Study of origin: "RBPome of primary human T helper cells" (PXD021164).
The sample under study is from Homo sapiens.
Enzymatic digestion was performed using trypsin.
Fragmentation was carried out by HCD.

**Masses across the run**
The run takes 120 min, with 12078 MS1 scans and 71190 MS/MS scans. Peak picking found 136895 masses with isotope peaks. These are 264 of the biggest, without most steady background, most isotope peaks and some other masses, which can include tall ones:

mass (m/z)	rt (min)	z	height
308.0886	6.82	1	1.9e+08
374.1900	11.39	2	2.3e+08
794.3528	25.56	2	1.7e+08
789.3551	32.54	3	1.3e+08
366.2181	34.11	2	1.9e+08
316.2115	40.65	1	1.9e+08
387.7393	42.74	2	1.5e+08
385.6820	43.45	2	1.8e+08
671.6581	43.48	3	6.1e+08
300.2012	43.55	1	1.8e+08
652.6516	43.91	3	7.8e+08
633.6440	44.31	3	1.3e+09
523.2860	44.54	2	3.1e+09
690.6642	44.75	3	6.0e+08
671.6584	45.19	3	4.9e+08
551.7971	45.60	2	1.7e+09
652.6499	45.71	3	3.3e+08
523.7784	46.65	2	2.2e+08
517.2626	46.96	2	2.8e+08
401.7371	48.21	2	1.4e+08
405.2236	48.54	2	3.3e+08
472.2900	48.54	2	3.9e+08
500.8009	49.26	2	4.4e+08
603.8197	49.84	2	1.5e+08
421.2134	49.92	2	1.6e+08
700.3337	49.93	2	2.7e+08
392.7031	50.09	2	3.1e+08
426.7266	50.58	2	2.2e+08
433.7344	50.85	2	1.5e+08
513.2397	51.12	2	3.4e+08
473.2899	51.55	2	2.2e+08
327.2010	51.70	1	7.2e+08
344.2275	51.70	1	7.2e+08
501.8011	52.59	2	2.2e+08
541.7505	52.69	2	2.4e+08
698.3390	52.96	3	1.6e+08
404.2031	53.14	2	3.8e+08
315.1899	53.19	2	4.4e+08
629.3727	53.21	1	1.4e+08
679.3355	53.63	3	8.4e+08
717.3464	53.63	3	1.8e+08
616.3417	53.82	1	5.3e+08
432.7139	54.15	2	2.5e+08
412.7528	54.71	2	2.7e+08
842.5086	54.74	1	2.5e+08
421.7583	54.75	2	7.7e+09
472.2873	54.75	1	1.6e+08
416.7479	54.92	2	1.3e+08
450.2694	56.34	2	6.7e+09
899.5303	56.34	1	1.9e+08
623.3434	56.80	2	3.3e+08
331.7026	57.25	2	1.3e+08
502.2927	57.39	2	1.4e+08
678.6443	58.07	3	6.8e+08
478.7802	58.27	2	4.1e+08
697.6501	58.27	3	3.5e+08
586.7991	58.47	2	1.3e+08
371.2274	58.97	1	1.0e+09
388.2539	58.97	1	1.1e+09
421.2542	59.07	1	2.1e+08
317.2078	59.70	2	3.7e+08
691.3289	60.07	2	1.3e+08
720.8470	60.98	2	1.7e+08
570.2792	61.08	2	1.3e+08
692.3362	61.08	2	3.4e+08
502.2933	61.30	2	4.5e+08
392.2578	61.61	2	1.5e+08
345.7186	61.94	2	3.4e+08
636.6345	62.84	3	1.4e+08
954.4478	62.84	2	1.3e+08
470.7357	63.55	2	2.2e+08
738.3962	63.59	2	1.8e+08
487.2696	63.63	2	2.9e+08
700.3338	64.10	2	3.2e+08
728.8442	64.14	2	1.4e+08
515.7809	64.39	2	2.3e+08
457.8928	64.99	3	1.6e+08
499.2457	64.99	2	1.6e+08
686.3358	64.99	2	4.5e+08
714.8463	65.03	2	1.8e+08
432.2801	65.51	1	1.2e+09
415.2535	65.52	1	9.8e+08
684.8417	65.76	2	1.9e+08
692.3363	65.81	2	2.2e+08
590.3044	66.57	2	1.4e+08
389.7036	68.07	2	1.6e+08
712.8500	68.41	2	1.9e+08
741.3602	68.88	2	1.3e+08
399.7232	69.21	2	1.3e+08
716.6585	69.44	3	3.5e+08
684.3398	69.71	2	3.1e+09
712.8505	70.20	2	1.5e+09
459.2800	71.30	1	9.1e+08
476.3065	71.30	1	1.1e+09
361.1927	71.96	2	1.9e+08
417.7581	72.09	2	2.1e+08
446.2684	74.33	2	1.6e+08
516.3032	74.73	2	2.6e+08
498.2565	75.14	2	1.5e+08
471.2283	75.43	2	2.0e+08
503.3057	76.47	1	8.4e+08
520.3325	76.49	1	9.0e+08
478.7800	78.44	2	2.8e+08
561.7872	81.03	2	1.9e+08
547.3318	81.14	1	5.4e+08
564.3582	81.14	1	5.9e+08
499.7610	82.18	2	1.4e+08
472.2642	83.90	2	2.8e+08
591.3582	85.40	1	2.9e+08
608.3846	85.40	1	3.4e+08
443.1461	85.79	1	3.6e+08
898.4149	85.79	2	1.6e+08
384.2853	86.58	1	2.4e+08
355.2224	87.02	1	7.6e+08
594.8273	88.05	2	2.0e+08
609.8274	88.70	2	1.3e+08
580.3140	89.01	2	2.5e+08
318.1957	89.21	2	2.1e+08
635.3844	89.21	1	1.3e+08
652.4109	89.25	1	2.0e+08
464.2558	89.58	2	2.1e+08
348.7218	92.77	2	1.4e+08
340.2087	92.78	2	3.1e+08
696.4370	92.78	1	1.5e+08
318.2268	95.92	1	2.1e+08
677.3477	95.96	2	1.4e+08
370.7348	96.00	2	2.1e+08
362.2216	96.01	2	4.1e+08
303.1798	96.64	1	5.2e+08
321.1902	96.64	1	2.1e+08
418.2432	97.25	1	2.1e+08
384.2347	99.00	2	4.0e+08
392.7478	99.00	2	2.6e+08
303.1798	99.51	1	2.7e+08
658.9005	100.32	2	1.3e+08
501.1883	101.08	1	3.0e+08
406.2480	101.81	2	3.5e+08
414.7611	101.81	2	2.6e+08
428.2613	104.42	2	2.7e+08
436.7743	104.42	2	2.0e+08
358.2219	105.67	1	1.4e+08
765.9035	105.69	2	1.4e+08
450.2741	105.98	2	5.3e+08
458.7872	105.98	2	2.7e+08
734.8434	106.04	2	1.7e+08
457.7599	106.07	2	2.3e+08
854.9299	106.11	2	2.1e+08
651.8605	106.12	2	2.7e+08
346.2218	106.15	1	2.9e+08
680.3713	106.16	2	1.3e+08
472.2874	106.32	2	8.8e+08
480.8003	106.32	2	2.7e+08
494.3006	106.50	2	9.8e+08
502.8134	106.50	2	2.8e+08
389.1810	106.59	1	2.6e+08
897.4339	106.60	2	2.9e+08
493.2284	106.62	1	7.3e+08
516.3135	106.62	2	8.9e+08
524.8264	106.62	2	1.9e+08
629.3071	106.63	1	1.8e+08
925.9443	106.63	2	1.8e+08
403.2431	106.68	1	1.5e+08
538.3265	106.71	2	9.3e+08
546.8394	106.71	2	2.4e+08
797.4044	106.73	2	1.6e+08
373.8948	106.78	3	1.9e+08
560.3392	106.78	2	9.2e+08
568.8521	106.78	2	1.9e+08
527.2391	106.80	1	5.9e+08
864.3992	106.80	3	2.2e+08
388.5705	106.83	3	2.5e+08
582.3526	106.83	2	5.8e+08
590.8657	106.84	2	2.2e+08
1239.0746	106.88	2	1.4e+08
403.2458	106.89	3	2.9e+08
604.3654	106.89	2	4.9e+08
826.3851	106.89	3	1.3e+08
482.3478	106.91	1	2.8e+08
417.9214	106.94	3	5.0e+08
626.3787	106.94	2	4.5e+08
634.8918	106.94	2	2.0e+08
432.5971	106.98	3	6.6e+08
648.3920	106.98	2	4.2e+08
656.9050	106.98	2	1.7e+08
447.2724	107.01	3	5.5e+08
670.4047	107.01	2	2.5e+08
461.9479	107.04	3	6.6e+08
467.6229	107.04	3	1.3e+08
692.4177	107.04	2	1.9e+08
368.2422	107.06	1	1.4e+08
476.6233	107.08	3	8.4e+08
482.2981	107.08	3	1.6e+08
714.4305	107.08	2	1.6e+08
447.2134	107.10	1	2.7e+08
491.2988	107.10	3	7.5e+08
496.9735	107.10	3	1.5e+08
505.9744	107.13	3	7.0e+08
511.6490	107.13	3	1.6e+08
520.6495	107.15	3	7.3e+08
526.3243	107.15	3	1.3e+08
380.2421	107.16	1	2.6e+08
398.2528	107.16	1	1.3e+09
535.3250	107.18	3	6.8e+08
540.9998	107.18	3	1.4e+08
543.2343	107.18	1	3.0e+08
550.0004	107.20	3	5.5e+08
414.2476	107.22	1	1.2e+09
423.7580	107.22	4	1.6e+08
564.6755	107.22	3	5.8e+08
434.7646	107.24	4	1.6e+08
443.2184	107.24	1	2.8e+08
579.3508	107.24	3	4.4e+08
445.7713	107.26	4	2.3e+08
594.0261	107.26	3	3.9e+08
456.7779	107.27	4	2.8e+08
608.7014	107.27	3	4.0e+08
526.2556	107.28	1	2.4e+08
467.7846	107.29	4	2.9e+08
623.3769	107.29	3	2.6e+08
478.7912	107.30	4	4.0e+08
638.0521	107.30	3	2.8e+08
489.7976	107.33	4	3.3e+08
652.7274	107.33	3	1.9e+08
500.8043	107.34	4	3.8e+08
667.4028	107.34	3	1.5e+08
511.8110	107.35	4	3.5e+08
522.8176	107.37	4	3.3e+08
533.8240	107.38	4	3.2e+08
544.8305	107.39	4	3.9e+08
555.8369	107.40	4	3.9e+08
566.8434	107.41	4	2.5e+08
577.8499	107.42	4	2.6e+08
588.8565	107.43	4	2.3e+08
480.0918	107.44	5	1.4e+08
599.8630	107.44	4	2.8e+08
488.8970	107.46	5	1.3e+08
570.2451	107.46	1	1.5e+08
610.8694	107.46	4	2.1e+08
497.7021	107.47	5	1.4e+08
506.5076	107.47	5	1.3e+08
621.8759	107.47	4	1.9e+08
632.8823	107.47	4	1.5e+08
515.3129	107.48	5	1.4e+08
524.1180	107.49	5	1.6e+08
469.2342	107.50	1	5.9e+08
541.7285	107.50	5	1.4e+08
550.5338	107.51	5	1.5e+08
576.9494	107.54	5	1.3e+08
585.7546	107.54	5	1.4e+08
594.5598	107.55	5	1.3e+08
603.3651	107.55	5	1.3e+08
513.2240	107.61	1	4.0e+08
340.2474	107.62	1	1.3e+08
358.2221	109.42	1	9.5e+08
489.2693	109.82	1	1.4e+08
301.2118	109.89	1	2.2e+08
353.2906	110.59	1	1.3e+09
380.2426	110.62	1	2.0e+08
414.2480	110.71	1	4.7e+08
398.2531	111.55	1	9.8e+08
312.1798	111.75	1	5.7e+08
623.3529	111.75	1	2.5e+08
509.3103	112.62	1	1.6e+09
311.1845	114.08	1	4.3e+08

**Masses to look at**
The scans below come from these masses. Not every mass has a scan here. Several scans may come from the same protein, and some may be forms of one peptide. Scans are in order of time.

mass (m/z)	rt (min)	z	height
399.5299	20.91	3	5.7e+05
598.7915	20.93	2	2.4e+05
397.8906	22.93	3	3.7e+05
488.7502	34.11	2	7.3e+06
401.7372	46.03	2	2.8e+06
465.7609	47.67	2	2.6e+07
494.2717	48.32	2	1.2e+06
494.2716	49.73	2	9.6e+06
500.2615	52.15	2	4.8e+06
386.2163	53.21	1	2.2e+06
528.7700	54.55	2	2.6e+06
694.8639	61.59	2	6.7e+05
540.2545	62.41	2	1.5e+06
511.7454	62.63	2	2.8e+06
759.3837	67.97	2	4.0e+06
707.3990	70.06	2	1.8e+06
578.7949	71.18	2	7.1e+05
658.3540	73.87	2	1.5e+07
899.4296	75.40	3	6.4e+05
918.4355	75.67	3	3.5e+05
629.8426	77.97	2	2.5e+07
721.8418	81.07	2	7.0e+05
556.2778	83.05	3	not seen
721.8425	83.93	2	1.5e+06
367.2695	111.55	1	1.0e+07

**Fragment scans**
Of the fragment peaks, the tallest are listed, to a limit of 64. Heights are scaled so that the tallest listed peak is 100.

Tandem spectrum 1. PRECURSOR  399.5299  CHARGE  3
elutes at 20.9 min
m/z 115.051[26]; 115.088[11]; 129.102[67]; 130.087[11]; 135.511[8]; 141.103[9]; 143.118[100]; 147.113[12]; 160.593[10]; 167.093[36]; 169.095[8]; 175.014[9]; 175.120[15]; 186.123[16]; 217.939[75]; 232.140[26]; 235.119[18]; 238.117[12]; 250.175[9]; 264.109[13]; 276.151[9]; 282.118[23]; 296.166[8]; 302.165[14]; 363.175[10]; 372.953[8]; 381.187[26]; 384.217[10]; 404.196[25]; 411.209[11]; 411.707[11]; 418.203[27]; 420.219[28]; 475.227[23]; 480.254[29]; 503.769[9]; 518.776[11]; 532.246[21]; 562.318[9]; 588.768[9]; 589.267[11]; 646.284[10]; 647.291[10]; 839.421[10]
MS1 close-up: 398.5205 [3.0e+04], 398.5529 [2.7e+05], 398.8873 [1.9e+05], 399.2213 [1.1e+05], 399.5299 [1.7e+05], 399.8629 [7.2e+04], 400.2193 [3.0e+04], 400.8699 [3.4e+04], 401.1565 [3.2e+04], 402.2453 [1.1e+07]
Matched peaks: a1 (167.093); y1 (175.120); y2 (232.140); y5²⁺ (238.117); b2-H2O (264.109); b5²⁺ (276.151); b2 (282.118); b3-H2O (363.175); b3 (381.187); y4 (418.203); y5 (475.227); b4 (480.254); y6 (532.246); y7 (589.267); y8 (646.284)
Candidate: H(cam)SVVAGGGGGEGR (confidence 45%); or (cam)-HSVVAGGGGGEGR (confidence 25%)
Source protein: La-related protein 1 (LARP1, Q6PKG0), if the peptide is right

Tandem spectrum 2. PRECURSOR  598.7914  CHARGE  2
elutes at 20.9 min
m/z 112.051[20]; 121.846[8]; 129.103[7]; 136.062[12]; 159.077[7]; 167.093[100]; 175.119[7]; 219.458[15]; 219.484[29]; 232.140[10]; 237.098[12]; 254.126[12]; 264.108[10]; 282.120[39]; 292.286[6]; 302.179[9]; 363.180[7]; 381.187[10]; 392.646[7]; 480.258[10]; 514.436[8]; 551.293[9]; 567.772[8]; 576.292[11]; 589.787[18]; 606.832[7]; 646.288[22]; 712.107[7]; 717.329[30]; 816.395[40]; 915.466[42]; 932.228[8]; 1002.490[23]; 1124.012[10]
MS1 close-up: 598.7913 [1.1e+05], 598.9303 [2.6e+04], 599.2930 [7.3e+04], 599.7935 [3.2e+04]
Matched peaks: a1 (167.093); y1 (175.119); y2 (232.140); a2 (254.126); b2-H2O (264.108); b2 (282.120); b3-H2O (363.180); b3 (381.187); b4 (480.258); b5 (551.293); precursor-H2O²⁺ (589.787); y8 (646.288); y9 (717.329); y10 (816.395); y11 (915.466); y12 (1002.490)
Candidate: H(cam)SVVAGGGGGEGR (confidence 75%); or (cam)-HSVVAGGGGGEGR (confidence 15%)
Source protein: La-related protein 1 (LARP1, Q6PKG0)

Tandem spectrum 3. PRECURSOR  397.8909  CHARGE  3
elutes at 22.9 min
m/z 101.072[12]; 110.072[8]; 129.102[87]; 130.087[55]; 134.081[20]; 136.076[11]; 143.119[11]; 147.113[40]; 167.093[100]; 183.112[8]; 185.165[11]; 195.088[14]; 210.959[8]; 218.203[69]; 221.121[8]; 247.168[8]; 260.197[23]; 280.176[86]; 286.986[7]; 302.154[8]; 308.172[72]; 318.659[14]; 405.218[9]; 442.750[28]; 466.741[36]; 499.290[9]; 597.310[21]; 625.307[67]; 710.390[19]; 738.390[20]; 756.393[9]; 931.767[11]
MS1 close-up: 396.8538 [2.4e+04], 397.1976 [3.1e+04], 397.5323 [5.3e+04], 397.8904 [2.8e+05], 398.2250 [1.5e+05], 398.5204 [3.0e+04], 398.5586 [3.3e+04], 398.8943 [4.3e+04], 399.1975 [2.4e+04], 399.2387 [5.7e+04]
Matched peaks: immonium H (110.072); y1-H2O (129.102); y1-NH3 (130.087); y1 (147.113); a1 (167.093); y2 (260.197); a2 (280.176); b2 (308.172); b3 (405.218); y8²⁺ (442.750); b8²⁺ (466.741); y9²⁺ (499.290); int PANRGE (625.307)
Candidate: H(cam)IPANRGEIK (confidence 55%); or (cam)-HIPANRGEIK (confidence 35%)
Source protein: La-related protein 1 (LARP1, Q6PKG0)

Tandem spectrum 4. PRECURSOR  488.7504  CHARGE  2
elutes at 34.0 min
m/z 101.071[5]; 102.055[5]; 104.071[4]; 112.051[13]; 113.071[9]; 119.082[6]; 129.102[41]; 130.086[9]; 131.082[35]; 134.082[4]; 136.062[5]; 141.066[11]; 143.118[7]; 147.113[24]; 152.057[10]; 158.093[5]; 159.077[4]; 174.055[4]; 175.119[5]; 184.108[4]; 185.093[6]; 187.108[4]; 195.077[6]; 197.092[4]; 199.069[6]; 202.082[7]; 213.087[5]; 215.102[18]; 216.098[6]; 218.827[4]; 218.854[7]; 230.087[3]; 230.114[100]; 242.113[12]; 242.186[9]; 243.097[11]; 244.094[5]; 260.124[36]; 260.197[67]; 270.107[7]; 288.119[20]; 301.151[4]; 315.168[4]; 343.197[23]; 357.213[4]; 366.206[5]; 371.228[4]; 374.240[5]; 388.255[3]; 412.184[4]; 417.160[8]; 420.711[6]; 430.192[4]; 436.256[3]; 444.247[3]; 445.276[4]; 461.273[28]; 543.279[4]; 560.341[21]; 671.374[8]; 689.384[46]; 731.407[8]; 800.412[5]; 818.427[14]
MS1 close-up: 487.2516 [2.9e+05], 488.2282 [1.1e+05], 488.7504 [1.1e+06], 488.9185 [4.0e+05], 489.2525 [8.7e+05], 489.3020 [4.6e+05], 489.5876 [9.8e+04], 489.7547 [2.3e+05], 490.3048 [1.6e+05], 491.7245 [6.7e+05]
Matched peaks: immonium E (102.055); y1-H2O (129.102); y1-NH3 (130.086); a1 (131.082); y1 (147.113); b1 (159.077); int VS (187.108); int SN (202.082); y2-H2O (242.186); a2 (260.124); y2 (260.197); b2-H2O (270.107); b2 (288.119); int VSN (301.151); int SNL (315.168); y3-NH3 (357.213); y3 (374.240); b3 (417.160); int EVSN (430.192); y4-NH3 (444.247); y4 (461.273); y5 (560.341); y6-H2O (671.374); y6 (689.384); y7-H2O (800.412); y7 (818.427)
Candidate: (cam)-TEEVSNLK (confidence 85%)
Source protein: La-related protein 1 (LARP1, Q6PKG0)

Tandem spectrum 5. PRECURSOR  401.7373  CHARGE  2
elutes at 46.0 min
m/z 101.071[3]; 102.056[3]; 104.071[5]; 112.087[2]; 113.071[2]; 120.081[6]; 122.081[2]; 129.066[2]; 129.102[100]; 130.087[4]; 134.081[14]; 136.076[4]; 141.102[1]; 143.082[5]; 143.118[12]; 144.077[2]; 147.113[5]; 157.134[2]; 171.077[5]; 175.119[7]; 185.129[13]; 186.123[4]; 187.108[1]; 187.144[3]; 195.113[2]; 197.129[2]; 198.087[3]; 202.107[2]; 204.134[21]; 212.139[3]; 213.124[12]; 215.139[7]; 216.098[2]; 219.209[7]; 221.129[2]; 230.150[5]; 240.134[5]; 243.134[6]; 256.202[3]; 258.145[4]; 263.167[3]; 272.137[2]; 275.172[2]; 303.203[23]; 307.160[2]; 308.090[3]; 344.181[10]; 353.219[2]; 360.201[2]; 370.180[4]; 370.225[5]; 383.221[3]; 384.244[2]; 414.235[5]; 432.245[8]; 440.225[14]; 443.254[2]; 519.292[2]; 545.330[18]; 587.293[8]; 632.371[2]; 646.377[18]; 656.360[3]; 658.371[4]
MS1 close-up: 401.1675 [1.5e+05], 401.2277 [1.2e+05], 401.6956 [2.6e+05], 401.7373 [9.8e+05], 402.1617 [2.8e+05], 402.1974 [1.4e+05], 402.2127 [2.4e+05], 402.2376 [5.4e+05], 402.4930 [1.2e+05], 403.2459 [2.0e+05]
Matched peaks: immonium E (102.056); a1 (129.102); y1-NH3 (130.087); y1 (147.113); y2-H2O (186.123); y2-NH3 (187.108); int TL-CO (187.144); int TL-H2O (197.129); y2 (204.134); int TL (215.139); a2 (230.150); b2-H2O (240.134); int LE (243.134); b2 (258.145); y3 (303.203); int TLE (344.181); b3-H2O (353.219); y4-H2O (414.235); y4 (432.245); y5 (545.330); y6 (646.377); b6 (656.360)
Candidate: (cam)-VTLEVGK (confidence 90%)
Source protein: Endothelial differentiation-related factor 1 (EDF1, O60869)

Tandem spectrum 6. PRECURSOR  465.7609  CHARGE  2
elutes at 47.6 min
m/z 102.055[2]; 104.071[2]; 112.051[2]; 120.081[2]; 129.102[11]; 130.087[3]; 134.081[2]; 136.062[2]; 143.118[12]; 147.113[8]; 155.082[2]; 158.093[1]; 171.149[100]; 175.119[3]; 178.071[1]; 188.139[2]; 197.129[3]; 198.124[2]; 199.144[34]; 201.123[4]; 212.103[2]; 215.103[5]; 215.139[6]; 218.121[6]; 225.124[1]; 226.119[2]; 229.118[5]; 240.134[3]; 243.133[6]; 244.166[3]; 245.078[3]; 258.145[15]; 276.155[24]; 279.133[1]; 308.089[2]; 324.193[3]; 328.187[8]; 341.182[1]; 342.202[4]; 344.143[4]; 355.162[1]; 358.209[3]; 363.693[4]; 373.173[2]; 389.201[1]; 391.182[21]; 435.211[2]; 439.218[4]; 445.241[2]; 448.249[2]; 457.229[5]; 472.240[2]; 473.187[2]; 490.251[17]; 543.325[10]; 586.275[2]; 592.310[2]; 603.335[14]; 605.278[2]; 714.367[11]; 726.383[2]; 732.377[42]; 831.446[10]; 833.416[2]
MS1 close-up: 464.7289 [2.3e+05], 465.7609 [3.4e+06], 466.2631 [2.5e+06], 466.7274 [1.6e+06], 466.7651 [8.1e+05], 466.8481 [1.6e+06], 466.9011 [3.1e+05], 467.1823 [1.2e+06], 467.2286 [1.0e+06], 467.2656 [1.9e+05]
Matched peaks: immonium E (102.055); y1-H2O (129.102); y1-NH3 (130.087); y1 (147.113); a2 (171.149); b2 (199.144); int VE-CO (201.123); int VD (215.103); int EI-CO (215.139); int EI-H2O (225.124); int VE (229.118); int EI (243.133); int DE (245.078); y2-H2O (258.145); y2 (276.155); int VEI-H2O (324.193); b3 (328.187); int VEI (342.202); int VDE (344.143); y3-H2O (373.173); y3 (391.182); int EIVD (457.229); y4-H2O (472.240); y4 (490.251); y5 (603.335); y6-H2O (714.367); y6 (732.377); y7 (831.446)
Candidate: VVEIVDEK (confidence 99%)
Source protein: La-related protein 1 (LARP1, Q6PKG0)

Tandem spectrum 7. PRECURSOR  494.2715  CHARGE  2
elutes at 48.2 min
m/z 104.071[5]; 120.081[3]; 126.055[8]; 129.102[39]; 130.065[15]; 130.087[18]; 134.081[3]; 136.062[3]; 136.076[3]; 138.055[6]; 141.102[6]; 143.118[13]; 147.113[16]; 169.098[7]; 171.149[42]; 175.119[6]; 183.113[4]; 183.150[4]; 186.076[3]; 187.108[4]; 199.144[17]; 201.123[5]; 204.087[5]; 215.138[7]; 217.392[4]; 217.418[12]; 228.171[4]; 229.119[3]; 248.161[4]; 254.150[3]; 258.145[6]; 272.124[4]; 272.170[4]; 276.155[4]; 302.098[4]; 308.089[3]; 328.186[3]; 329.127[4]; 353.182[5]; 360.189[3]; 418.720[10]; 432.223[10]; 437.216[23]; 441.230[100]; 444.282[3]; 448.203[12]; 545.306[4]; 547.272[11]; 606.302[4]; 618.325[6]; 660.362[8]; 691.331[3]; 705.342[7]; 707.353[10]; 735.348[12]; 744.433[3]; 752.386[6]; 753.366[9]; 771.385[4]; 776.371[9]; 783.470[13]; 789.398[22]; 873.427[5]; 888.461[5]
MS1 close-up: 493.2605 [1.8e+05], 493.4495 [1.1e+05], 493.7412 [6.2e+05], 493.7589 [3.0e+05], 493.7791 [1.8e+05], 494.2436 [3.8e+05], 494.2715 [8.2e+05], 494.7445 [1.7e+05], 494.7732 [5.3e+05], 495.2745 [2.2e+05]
Relative to scan 6, this peptide measures about 57.02 Da heavier. Shared peaks include that scan's b2, b3, y1 and y2. Shifted by that mass: that scan's y3 to 448.203, y4 to 547.272, y5 to 660.362, y6 to 789.398, y7 to 888.461.
Matched peaks: y1-H2O (129.102); y1-NH3 (130.087); y1 (147.113); a2 (171.149); b2 (199.144); y2-H2O (258.145); y2 (276.155); b3 (328.186); y3 (448.203); y4 (547.272); y5 (660.362); y6-H2O (771.385); y6 (789.398); y7 (888.461)
Candidate: VVEIVD(cam)EK (confidence 75%)
Source protein: La-related protein 1 (LARP1, Q6PKG0), if the peptide is right

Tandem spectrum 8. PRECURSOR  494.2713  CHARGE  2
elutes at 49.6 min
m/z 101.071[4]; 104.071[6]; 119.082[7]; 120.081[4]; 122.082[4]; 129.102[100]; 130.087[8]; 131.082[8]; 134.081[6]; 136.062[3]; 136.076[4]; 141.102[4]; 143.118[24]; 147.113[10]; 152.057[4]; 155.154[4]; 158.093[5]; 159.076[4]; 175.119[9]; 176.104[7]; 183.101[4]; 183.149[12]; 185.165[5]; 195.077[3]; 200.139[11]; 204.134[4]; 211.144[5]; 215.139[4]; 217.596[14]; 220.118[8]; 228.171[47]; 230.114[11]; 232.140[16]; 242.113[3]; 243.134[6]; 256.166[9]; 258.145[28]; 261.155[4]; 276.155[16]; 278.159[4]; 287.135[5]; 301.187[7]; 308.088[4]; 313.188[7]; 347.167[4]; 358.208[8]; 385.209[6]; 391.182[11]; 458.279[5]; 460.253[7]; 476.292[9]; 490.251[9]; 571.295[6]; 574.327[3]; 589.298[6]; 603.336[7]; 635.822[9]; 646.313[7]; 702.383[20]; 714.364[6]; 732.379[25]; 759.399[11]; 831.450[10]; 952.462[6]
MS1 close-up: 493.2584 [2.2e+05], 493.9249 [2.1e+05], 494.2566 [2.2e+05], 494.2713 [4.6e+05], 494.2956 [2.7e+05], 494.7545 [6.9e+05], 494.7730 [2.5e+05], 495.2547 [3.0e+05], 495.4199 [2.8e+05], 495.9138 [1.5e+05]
Compared with scan 6, this peptide measures about 57.02 Da heavier. Recurring here: that scan's y1, y2, y3, y4, y5, y6 and y7. Shifted by that mass: scan 6's b2 to 256.166, b3 to 385.209.
Matched peaks: a1 (129.102); y1-NH3 (130.087); y1 (147.113); int EI-CO (215.139); a2 (228.171); int EI (243.134); b2 (256.166); y2-H2O (258.145); y2 (276.155); b3 (385.209); y3 (391.182); y4 (490.251); y5 (603.336); y6-H2O (714.364); y6 (732.379); y7 (831.450)
Candidate: (cam)-VVEIVDEK (confidence 85%)
Source protein: La-related protein 1 (LARP1, Q6PKG0)

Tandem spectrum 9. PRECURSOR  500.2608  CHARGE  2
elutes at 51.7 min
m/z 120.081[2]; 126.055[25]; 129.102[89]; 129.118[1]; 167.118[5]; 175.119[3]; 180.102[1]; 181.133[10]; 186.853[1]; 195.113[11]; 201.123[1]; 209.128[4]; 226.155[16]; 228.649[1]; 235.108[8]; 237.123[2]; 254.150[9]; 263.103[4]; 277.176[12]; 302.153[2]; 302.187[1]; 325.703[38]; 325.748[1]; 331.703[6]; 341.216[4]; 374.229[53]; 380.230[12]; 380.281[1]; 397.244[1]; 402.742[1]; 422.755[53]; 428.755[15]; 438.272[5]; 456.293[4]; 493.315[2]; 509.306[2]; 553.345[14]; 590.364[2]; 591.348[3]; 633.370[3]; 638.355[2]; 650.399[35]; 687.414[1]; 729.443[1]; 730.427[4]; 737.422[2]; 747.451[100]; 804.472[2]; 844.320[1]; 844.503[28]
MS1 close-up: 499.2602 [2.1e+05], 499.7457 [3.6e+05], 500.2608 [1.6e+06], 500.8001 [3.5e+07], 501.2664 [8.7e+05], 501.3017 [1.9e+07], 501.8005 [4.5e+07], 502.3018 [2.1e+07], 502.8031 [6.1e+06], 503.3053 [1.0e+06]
Matched peaks: immonium F (120.081); y1-H2O (129.102); y2-H2O (226.155); a2 (235.108); b2 (263.103); y3 (341.216); y4 (438.272); y5 (509.306); y6 (638.355); y7 (737.422)
Candidate: DFVEAPPPK (confidence 90%)
Source protein: La-related protein 1 (LARP1, Q6PKG0)

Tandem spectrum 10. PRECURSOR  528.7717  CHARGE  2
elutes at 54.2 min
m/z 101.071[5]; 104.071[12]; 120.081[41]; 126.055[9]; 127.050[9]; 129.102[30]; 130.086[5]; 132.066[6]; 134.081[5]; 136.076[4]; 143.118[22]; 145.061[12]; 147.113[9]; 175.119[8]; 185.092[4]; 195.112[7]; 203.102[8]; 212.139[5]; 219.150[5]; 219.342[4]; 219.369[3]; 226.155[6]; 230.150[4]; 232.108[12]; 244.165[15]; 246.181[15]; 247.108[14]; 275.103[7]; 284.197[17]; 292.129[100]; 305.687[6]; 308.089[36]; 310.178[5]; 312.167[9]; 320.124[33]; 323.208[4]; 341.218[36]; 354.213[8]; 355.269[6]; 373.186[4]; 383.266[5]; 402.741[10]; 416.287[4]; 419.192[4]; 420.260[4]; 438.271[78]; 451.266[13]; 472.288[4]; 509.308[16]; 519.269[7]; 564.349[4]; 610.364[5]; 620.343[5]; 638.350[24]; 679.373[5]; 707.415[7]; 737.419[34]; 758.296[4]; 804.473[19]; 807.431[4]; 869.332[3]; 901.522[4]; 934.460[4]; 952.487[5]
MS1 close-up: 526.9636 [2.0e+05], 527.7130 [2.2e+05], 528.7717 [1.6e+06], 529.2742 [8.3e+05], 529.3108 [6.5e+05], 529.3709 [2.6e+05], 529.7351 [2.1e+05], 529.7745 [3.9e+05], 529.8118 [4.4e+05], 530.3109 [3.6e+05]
Relative to scan 9, the neutral mass is about 57.02 Da heavier. The peaks in common include that scan's y3, y4, y5, y6 and y7. Moved by the same mass: scan 9's b2 to 320.124.
Matched peaks: immonium F (120.081); y1-H2O (129.102); y1-NH3 (130.086); a1 (145.061); y1 (147.113); int PP (195.112); y2-H2O (226.155); y2 (244.165); a2 (292.129); b2 (320.124); y3-H2O (323.208); y3 (341.218); b3 (419.192); y4-H2O (420.260); y4 (438.271); y5 (509.308); y6-H2O (620.343); y6 (638.350); y7 (737.419)
Candidate: (cam)-DFVEAPPPK (confidence 65%); or D(cam)FVEAPPPK (confidence 10%)
Source protein: La-related protein 1 (LARP1, Q6PKG0), if the peptide is right

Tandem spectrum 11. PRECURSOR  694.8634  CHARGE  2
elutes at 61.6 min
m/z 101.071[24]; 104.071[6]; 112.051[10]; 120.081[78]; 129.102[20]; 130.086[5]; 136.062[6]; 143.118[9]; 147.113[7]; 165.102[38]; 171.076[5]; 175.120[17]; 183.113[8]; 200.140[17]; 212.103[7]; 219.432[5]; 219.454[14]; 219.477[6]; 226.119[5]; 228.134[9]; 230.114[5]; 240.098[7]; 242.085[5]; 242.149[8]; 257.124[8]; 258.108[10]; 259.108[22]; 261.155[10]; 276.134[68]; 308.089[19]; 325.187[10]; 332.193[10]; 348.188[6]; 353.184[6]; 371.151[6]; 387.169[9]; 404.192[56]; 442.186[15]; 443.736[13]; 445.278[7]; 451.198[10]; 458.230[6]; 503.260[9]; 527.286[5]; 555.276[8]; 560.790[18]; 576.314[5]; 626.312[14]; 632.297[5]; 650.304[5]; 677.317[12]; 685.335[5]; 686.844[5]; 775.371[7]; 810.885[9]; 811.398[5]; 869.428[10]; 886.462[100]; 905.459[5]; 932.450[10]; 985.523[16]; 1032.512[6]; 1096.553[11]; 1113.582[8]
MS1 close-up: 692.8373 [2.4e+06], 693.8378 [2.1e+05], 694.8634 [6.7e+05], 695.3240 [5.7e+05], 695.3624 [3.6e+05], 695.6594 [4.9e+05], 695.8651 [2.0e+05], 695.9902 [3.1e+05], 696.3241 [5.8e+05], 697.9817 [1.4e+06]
Matched peaks: immonium Q (101.071); immonium F (120.081); y1-H2O (129.102); y1-NH3 (130.086); y1 (147.113); int QV-CO (200.140); int QV (228.134); int QQ (257.124); b2-NH3 (259.108); y2 (261.155); b2 (276.134); int QVP (325.187); y3 (332.193); b3-NH3 (387.169); b3 (404.192); y8²⁺ (443.736); y4 (445.278); b4 (503.260); int PTD(cam)AL (555.276); int PTD(cam)ALA (626.312); y8-NH3 (869.428); y8 (886.462); y9 (985.523); y10-NH3 (1096.553); y10 (1113.582)
Candidate: FQQVPTD(cam)ALANK (confidence 70%)
Source protein: La-related protein 1 (LARP1, Q6PKG0), if the peptide is right

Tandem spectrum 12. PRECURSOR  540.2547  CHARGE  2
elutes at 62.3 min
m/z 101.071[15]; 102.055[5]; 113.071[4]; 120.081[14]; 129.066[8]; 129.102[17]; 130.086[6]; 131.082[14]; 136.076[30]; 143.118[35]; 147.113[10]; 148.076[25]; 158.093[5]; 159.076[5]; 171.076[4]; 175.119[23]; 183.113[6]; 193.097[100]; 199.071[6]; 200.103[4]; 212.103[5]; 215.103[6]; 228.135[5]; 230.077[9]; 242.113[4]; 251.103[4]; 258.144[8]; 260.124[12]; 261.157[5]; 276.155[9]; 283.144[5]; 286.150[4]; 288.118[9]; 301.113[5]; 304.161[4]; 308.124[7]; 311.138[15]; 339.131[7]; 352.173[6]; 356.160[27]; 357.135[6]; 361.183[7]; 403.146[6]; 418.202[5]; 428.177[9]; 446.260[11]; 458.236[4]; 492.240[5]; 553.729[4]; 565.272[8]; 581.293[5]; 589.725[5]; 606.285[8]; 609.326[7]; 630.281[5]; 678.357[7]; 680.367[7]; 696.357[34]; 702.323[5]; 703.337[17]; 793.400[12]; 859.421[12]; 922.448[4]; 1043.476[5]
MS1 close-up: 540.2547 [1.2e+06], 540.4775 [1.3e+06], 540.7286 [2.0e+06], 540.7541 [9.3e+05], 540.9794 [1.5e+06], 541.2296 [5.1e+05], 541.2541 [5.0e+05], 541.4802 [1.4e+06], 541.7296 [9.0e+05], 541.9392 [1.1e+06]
Matched peaks: immonium E (102.055); y1-H2O (129.102); y1-NH3 (130.086); immonium Y (136.076); y1 (147.113); a1 (193.097); y2-H2O (258.144); y2 (276.155); int SYG (308.124); a2 (356.160); y4 (446.260); y5 (609.326); y6 (696.357); y7 (859.421)
Candidate: (cam)-YYSYGLEK (confidence 90%)
Source protein: La-related protein 1 (LARP1, Q6PKG0)

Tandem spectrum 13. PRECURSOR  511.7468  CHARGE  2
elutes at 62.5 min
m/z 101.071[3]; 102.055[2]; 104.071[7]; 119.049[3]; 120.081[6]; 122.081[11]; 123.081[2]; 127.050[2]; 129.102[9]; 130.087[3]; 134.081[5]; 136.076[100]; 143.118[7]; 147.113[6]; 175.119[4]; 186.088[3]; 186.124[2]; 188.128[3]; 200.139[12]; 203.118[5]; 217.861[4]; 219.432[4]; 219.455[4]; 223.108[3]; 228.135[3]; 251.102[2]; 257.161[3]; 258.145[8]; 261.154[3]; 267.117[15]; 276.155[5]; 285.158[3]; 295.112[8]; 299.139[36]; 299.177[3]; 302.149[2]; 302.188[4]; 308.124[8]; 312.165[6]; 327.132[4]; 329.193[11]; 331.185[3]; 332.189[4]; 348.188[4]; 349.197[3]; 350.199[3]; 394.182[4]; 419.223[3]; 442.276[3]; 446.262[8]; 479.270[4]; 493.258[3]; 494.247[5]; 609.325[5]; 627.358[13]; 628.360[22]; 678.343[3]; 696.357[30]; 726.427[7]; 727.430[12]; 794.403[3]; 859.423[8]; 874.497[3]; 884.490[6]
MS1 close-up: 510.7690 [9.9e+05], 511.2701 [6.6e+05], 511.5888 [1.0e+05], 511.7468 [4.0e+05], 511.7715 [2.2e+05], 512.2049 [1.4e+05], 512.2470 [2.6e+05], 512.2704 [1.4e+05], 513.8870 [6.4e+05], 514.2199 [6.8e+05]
Against scan 12, this peptide measures about 57.02 Da lighter. The peaks in common include scan 12's y1, y2, y4, y5, y6 and y7.
Matched peaks: immonium E (102.055); y1-H2O (129.102); y1-NH3 (130.087); immonium Y (136.076); y1 (147.113); int YS-CO (223.108); int YS (251.102); y2-H2O (258.145); y2 (276.155); a2 (299.139); int SYG (308.124); b2 (327.132); y4 (446.262); y5 (609.325); y6-H2O (678.343); y6 (696.357); y7 (859.423)
Candidate: YYSYGLEK (confidence 99%)
Source protein: La-related protein 1 (LARP1, Q6PKG0)

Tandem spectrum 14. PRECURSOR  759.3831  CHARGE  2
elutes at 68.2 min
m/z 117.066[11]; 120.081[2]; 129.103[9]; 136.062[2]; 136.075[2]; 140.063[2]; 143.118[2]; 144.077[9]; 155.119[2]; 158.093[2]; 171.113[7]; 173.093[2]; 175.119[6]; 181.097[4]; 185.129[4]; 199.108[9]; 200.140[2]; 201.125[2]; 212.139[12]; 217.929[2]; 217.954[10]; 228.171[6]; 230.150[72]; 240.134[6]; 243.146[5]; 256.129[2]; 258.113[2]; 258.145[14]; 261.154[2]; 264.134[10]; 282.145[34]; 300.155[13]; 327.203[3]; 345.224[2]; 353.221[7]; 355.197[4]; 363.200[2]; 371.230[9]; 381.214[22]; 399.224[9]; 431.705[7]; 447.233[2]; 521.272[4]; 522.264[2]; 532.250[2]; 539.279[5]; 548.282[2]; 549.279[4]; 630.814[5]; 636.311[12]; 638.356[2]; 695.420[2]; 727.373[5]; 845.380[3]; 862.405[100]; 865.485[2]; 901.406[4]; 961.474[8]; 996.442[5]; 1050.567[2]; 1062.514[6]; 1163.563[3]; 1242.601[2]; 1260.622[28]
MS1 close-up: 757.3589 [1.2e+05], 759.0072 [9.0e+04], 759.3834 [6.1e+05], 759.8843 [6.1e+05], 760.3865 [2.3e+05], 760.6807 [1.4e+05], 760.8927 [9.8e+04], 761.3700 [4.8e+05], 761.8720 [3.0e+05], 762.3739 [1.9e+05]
Matched peaks: a1 (117.066); immonium Y (136.075); y1-NH3 (158.093); int PT-CO (171.113); y1 (175.119); int PT-H2O (181.097); int PT (199.108); int TV (201.125); a2 (230.150); b2-H2O (240.134); b2 (258.145); int PTT-H2O (282.145); int PTT (300.155); a3 (327.203); b3 (355.197); int PTTV (399.224); y7²⁺ (431.705); y4-NH3 (532.250); b5-H2O (539.279); y4 (549.279); y11²⁺ (630.814); y5 (636.311); b6-H2O (638.356); y7-NH3 (845.380); y7 (862.405); y8 (961.474); y9 (1062.514); y10 (1163.563); y11-H2O (1242.601); y11 (1260.622)
Candidate: (cam)-SLPTTVPESPNYR (confidence 65%)
Source protein: La-related protein 1 (LARP1, Q6PKG0), if the peptide is right

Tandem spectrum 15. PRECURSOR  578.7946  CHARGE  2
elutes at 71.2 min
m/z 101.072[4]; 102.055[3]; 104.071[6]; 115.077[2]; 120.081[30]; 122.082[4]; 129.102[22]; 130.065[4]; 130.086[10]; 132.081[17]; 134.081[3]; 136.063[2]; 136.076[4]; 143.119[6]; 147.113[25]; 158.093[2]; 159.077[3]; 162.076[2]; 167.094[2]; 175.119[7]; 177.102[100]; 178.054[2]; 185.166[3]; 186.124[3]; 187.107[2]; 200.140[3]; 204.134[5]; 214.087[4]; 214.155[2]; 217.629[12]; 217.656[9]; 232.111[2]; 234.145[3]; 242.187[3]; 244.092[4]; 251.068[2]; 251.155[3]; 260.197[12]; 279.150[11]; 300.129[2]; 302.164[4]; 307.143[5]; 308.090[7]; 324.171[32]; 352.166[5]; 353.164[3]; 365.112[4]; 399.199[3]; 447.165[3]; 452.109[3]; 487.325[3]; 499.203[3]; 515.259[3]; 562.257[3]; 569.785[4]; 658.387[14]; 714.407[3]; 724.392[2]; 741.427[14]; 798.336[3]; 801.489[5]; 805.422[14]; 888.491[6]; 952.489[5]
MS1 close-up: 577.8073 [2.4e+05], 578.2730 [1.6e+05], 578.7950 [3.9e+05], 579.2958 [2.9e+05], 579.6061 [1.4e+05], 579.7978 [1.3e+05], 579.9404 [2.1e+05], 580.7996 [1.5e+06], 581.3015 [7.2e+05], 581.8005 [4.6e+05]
Matched peaks: immonium Q (101.072); immonium F (120.081); y1-H2O (129.102); y1-NH3 (130.086); y1 (147.113); a1 (177.102); y2-H2O (242.187); y2 (260.197); int GNQ (300.129); a2 (324.171); b2 (352.166); int GNQV (399.199); int M(ox)GNQ (447.165); y4 (487.325); b3 (499.203); precursor-H2O²⁺ (569.785); y6 (658.387); y7-CH4SO (741.427); b6 (798.336); y7 (805.422); y8-CH4SO (888.491); y8 (952.489)
Candidate: (cam)-FFM(ox)GNQVLK (confidence 85%)
Source protein: X-ray repair cross-complementing protein 5 (XRCC5, P13010)

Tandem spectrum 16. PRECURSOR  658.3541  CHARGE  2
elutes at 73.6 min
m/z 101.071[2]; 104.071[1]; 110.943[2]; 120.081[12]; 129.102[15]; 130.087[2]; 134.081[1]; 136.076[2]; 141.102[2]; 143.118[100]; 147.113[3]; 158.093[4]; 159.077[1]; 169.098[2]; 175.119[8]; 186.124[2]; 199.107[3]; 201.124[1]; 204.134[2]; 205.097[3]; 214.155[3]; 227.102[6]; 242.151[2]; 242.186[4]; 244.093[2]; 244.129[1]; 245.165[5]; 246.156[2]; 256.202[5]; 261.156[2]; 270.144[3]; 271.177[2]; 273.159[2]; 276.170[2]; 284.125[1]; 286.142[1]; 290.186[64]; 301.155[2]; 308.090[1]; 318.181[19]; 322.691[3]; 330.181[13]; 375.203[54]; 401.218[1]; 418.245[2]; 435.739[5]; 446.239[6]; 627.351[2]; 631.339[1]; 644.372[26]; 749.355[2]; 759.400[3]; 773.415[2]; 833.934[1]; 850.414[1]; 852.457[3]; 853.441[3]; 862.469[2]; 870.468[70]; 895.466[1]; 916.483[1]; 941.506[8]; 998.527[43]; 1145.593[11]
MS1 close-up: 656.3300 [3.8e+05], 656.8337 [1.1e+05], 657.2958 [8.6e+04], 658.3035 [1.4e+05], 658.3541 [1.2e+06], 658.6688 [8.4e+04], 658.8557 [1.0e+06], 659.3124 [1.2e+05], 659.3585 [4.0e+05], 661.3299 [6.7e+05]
Matched peaks: immonium F (120.081); int AP-CO (141.102); a1 (143.118); y1-NH3 (158.093); int AP (169.098); y1 (175.119); int PE-CO (199.107); int FG (205.097); int PE (227.102); y2 (246.156); int PST (286.142); a2 (290.186); b2 (318.181); y6²⁺ (322.691); b3 (375.203); a4 (418.245); y8²⁺ (435.739); b4 (446.239); y6-NH3 (627.351); y6 (644.372); y7 (773.415); y8-H2O (852.457); y8-NH3 (853.441); y8 (870.468); y9 (941.506); y10 (998.527); y11 (1145.593)
Candidate: (cam)-LFGAPEPSTIAR (confidence 85%)
Source protein: La-related protein 1 (LARP1, Q6PKG0)

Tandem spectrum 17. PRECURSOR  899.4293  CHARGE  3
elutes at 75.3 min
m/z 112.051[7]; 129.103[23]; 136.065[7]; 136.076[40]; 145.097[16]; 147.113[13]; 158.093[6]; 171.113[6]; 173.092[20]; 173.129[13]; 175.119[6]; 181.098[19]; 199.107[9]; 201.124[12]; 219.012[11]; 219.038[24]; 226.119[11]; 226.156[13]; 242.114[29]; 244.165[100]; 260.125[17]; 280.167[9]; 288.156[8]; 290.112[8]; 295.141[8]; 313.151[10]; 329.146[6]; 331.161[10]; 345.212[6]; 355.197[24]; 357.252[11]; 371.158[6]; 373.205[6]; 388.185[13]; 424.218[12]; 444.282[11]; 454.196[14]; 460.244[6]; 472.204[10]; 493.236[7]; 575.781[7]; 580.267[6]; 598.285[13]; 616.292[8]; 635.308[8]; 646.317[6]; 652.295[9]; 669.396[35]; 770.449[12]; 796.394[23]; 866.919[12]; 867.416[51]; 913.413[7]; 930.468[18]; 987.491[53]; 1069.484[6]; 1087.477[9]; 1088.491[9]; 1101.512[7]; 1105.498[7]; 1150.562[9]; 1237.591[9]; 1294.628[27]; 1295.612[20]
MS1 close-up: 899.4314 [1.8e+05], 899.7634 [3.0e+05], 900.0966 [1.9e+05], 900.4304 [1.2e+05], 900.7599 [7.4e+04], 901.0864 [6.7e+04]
Matched peaks: y1-H2O (129.103); immonium Y (136.076); a2 (145.097); y1 (147.113); int TP-CO (171.113); b2 (173.092); int SI-CO (173.129); int TP-H2O (181.098); int TP (199.107); int SI (201.124); int PQ (226.119); y2-H2O (226.156); b3-H2O (242.114); y2 (244.165); b3 (260.125); int SIS (288.156); int PQS-H2O (295.141); int PQS (313.151); a4 (345.212); b4-H2O (355.197); y3 (357.252); int PSEG (371.158); b4 (373.205); y4 (444.282); b5 (460.244); int PSEGT (472.204); y10²⁺ (575.781); b7-H2O (616.292); y6 (669.396); y7 (770.449); y15²⁺ (796.394); y17-NH3²⁺ (866.919); y8 (930.468); y9 (987.491); b12-H2O (1087.477); b12 (1105.498); y10 (1150.562); y11 (1237.591); y12 (1294.628)
Candidate: TASISSSPSEGTPTVGSYGC(cam)TPQSLPK (confidence 99%)
Source protein: La-related protein 1 (LARP1, Q6PKG0)

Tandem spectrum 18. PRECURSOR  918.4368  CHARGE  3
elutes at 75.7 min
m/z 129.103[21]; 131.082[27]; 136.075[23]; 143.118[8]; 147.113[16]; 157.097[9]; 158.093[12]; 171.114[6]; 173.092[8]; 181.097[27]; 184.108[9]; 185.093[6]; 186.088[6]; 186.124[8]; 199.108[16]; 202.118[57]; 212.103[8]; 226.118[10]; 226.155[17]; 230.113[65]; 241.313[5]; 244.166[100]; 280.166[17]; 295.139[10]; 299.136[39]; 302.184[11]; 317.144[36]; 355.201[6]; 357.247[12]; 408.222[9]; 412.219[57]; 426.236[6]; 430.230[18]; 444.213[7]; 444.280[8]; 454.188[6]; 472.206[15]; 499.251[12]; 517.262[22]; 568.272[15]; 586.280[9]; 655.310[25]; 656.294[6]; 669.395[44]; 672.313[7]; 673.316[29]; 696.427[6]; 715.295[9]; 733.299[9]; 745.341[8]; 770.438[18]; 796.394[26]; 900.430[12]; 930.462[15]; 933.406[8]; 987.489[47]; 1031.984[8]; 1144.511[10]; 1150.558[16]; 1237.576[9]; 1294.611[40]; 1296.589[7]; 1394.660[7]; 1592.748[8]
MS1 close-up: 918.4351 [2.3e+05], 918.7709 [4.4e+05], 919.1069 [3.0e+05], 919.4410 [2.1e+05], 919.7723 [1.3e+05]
Compared with scan 17, this peptide measures about 57.02 Da heavier. Shared peaks include scan 17's y6, y7, y8, y9, y10, y11, y12 and y15²⁺. Shifted by that mass: scan 17's b2 to 230.113, b3 to 317.144, b4 to 430.230, b5 to 517.262.
Matched peaks: y1-H2O (129.103); a1 (131.082); immonium Y (136.075); y1 (147.113); int VG (157.097); int TP-CO (171.114); int TP-H2O (181.097); int SP (185.093); int TP (199.108); a2 (202.118); b2-H2O (212.103); int PQ (226.118); y2-H2O (226.155); b2 (230.113); y2 (244.166); b3-H2O (299.136); b3 (317.144); y3 (357.247); b4-H2O (412.219); int PQSL (426.236); b4 (430.230); y4 (444.280); int PSEGT (472.206); b5-H2O (499.251); b5 (517.262); b6-H2O (586.280); y6 (669.395); b7-H2O (673.316); y7 (770.438); y15²⁺ (796.394); y8 (930.462); y9 (987.489); y20²⁺ (1031.984); b12-H2O (1144.511); y10 (1150.558); y11 (1237.576); y12 (1294.611)
Candidate: (cam)-TASISSSPSEGTPTVGSYGC(cam)TPQSLPK (confidence 75%)
Source protein: La-related protein 1 (LARP1, Q6PKG0), if the peptide is right

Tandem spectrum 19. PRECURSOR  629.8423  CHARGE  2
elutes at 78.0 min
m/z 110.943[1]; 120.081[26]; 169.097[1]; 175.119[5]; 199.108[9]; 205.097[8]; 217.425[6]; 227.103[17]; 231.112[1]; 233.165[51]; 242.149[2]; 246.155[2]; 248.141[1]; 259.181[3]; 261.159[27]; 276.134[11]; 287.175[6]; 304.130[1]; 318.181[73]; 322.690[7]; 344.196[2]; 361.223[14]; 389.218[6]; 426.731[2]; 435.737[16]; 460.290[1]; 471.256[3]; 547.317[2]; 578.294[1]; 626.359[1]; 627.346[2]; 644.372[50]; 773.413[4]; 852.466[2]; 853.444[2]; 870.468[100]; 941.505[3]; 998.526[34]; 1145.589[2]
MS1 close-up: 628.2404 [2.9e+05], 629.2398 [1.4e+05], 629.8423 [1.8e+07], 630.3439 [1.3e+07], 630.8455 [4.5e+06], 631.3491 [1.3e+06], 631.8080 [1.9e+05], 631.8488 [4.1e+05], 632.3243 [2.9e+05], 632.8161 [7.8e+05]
Relative to scan 16, the neutral mass is about 57.02 Da lighter. The peaks in common include scan 16's y6, y6²⁺, y7, y8, y8²⁺, y9, y10 and y11. Moved by the same mass: scan 16's b2 to 261.159, b3 to 318.181, b4 to 389.218.
Matched peaks: immonium F (120.081); int AP (169.097); y1 (175.119); int PE-CO (199.108); int FG (205.097); int PE (227.103); a2 (233.165); y2 (246.155); b2 (261.159); int FGA (276.134); b3 (318.181); y6²⁺ (322.690); a4 (361.223); b4 (389.218); y8-H2O²⁺ (426.731); y8²⁺ (435.737); y4 (460.290); y9²⁺ (471.256); y5 (547.317); y6-H2O (626.359); y6-NH3 (627.346); y6 (644.372); y7 (773.413); y8-NH3 (853.444); y8 (870.468); y9 (941.505); y10 (998.526); y11 (1145.589)
Candidate: LFGAPEPSTIAR (confidence 99%)
Source protein: La-related protein 1 (LARP1, Q6PKG0)

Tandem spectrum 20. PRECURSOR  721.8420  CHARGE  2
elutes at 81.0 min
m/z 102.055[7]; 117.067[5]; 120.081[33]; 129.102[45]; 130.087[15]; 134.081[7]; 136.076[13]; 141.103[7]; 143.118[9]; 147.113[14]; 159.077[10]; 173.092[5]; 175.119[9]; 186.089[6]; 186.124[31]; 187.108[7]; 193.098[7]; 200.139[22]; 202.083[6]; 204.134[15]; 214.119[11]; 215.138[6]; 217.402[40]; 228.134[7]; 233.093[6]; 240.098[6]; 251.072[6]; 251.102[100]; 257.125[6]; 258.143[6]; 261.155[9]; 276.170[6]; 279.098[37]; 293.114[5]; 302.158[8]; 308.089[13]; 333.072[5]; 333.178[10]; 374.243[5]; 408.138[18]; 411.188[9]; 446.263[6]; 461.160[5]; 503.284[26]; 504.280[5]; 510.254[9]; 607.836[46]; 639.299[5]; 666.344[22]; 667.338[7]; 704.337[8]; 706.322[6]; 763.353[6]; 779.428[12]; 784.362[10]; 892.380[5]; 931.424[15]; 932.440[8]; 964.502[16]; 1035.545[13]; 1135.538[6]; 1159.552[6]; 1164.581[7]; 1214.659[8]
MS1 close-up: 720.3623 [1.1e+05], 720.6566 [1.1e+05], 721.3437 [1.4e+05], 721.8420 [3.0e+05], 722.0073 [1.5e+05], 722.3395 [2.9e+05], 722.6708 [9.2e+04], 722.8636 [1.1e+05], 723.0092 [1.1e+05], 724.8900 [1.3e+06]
Matched peaks: immonium E (102.055); y1-H2O (129.102); y1-NH3 (130.087); immonium Y (136.076); y1 (147.113); a2 (251.102); int AGQ (257.125); b2 (279.098); y2 (333.178); b3 (408.138); y3 (446.263); b4-H2O (461.160); y4 (503.284); y5 (666.344); y6 (779.428); y8 (964.502); y9 (1035.545); y10 (1164.581)
Candidate: DYEAGQLYGLE(cam)K (confidence 70%)
Source protein: La-related protein 1 (LARP1, Q6PKG0), if the peptide is right

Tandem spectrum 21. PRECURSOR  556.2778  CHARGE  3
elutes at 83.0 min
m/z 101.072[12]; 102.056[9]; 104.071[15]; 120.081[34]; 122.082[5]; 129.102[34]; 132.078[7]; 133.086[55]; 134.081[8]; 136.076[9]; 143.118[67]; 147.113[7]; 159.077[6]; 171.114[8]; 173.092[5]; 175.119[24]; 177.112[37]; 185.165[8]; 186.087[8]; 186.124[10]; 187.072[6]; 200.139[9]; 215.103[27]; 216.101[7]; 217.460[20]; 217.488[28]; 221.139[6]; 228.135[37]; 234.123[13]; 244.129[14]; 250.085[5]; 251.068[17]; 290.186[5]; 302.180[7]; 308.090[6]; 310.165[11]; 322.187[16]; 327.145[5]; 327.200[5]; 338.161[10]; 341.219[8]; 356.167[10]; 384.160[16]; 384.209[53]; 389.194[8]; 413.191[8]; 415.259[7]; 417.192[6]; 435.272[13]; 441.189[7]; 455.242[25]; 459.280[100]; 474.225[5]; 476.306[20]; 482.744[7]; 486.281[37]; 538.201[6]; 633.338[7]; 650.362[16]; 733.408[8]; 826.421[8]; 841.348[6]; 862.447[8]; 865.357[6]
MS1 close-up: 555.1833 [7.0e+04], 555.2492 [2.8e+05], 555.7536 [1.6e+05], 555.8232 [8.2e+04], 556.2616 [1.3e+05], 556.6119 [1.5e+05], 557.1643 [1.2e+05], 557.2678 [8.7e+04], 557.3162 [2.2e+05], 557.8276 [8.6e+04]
Matched peaks: immonium Q (101.072); immonium E (102.056); immonium F (120.081); a1 (143.118); b1 (171.114); y1 (175.119); a2 (200.139); b2 (228.135); y2 (322.187); b3 (341.219); y3 (435.272); y5-NH3 (633.338); y5 (650.362); y7-CH4SO (862.447)
Candidate: (cam)-LGIGQSQEM(ox)NTLFR (confidence 85%)
Source protein: La-related protein 1 (LARP1, Q6PKG0) (or a close relative)

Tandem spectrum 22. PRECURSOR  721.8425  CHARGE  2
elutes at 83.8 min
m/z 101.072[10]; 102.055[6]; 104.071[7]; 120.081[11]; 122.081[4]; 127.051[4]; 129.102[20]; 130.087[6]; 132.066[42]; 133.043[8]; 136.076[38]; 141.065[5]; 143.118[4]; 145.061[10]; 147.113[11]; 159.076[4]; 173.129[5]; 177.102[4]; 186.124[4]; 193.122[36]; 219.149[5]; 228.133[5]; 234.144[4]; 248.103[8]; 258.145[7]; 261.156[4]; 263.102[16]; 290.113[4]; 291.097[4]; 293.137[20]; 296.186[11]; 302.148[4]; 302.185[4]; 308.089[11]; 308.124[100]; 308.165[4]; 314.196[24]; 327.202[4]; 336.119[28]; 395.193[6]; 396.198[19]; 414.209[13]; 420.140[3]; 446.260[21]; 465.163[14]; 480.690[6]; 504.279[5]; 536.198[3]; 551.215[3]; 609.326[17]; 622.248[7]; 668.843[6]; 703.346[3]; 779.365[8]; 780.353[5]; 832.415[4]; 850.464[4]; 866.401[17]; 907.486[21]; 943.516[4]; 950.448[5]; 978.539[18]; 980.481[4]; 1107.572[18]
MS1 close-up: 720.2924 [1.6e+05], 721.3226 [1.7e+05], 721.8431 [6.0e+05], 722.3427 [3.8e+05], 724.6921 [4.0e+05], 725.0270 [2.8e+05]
Matched peaks: immonium Q (101.072); immonium E (102.055); y1-H2O (129.102); y1-NH3 (130.087); immonium Y (136.076); a1 (145.061); y1 (147.113); y2-H2O (258.145); a2 (308.124); b2 (336.119); y4 (446.260); b3 (465.163); b4 (536.198); y5 (609.326); y7 (850.464); y8 (907.486); y10 (1107.572)
Candidate: (cam)-DYEAGQLYGLEK (confidence 40%); or D(cam)YEAGQLYGLEK (confidence 30%)
Source protein: La-related protein 1 (LARP1, Q6PKG0), if the peptide is right

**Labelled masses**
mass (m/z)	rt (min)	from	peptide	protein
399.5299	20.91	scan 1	H(cam)SVVAGGGGGEGR (only a guess)	LARP1, if the peptide is right
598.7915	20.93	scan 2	H(cam)SVVAGGGGGEGR (site uncertain)	LARP1
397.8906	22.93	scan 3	H(cam)IPANRGEIK (site uncertain)	LARP1
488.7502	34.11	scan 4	(cam)-TEEVSNLK	LARP1
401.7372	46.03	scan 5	(cam)-VTLEVGK	EDF1
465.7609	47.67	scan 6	VVEIVDEK	LARP1
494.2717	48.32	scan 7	VVEIVD(cam)EK (uncertain)	LARP1, if the peptide is right
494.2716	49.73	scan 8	(cam)-VVEIVDEK	LARP1
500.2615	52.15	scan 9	DFVEAPPPK	LARP1
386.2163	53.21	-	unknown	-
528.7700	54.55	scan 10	(cam)-DFVEAPPPK (uncertain)	LARP1, if the peptide is right
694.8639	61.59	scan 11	FQQVPTD(cam)ALANK (uncertain)	LARP1, if the peptide is right
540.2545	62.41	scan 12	(cam)-YYSYGLEK	LARP1
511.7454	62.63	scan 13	YYSYGLEK	LARP1
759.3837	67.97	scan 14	(cam)-SLPTTVPESPNYR (uncertain)	LARP1, if the peptide is right
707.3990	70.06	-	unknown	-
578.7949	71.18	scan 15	(cam)-FFM(ox)GNQVLK	XRCC5
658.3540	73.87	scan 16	(cam)-LFGAPEPSTIAR	LARP1
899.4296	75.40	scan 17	TASISSSPSEGTPTVGSYGC(cam)TPQSLPK	LARP1
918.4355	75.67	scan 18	(cam)-TASISSSPSEGTPTVGSYGC(cam)TPQSLPK (uncertain)	LARP1, if the peptide is right
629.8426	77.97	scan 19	LFGAPEPSTIAR	LARP1
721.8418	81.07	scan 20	DYEAGQLYGLE(cam)K (uncertain)	LARP1, if the peptide is right
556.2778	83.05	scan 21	(cam)-LGIGQSQEM(ox)NTLFR	LARP1 (or a close relative)
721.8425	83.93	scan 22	(cam)-DYEAGQLYGLEK (only a guess)	LARP1, if the peptide is right
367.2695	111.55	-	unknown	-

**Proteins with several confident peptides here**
- Scans 2, 3, 4, 6, 8, 9, 12, 13, 16, 17, 19 and 21: 9 peptides of La-related protein 1 (LARP1, Q6PKG0). These scans cover residues 115-123, 280-289, 466-473, 532-539, 754-765, 845-871, 904-917, 957-964 and 1039-1051 of its 1096 residues. 1 of the peptides could also come from a close relative. Scans 1, 7, 10, 11, 14, 18, 20 and 22 may belong here too.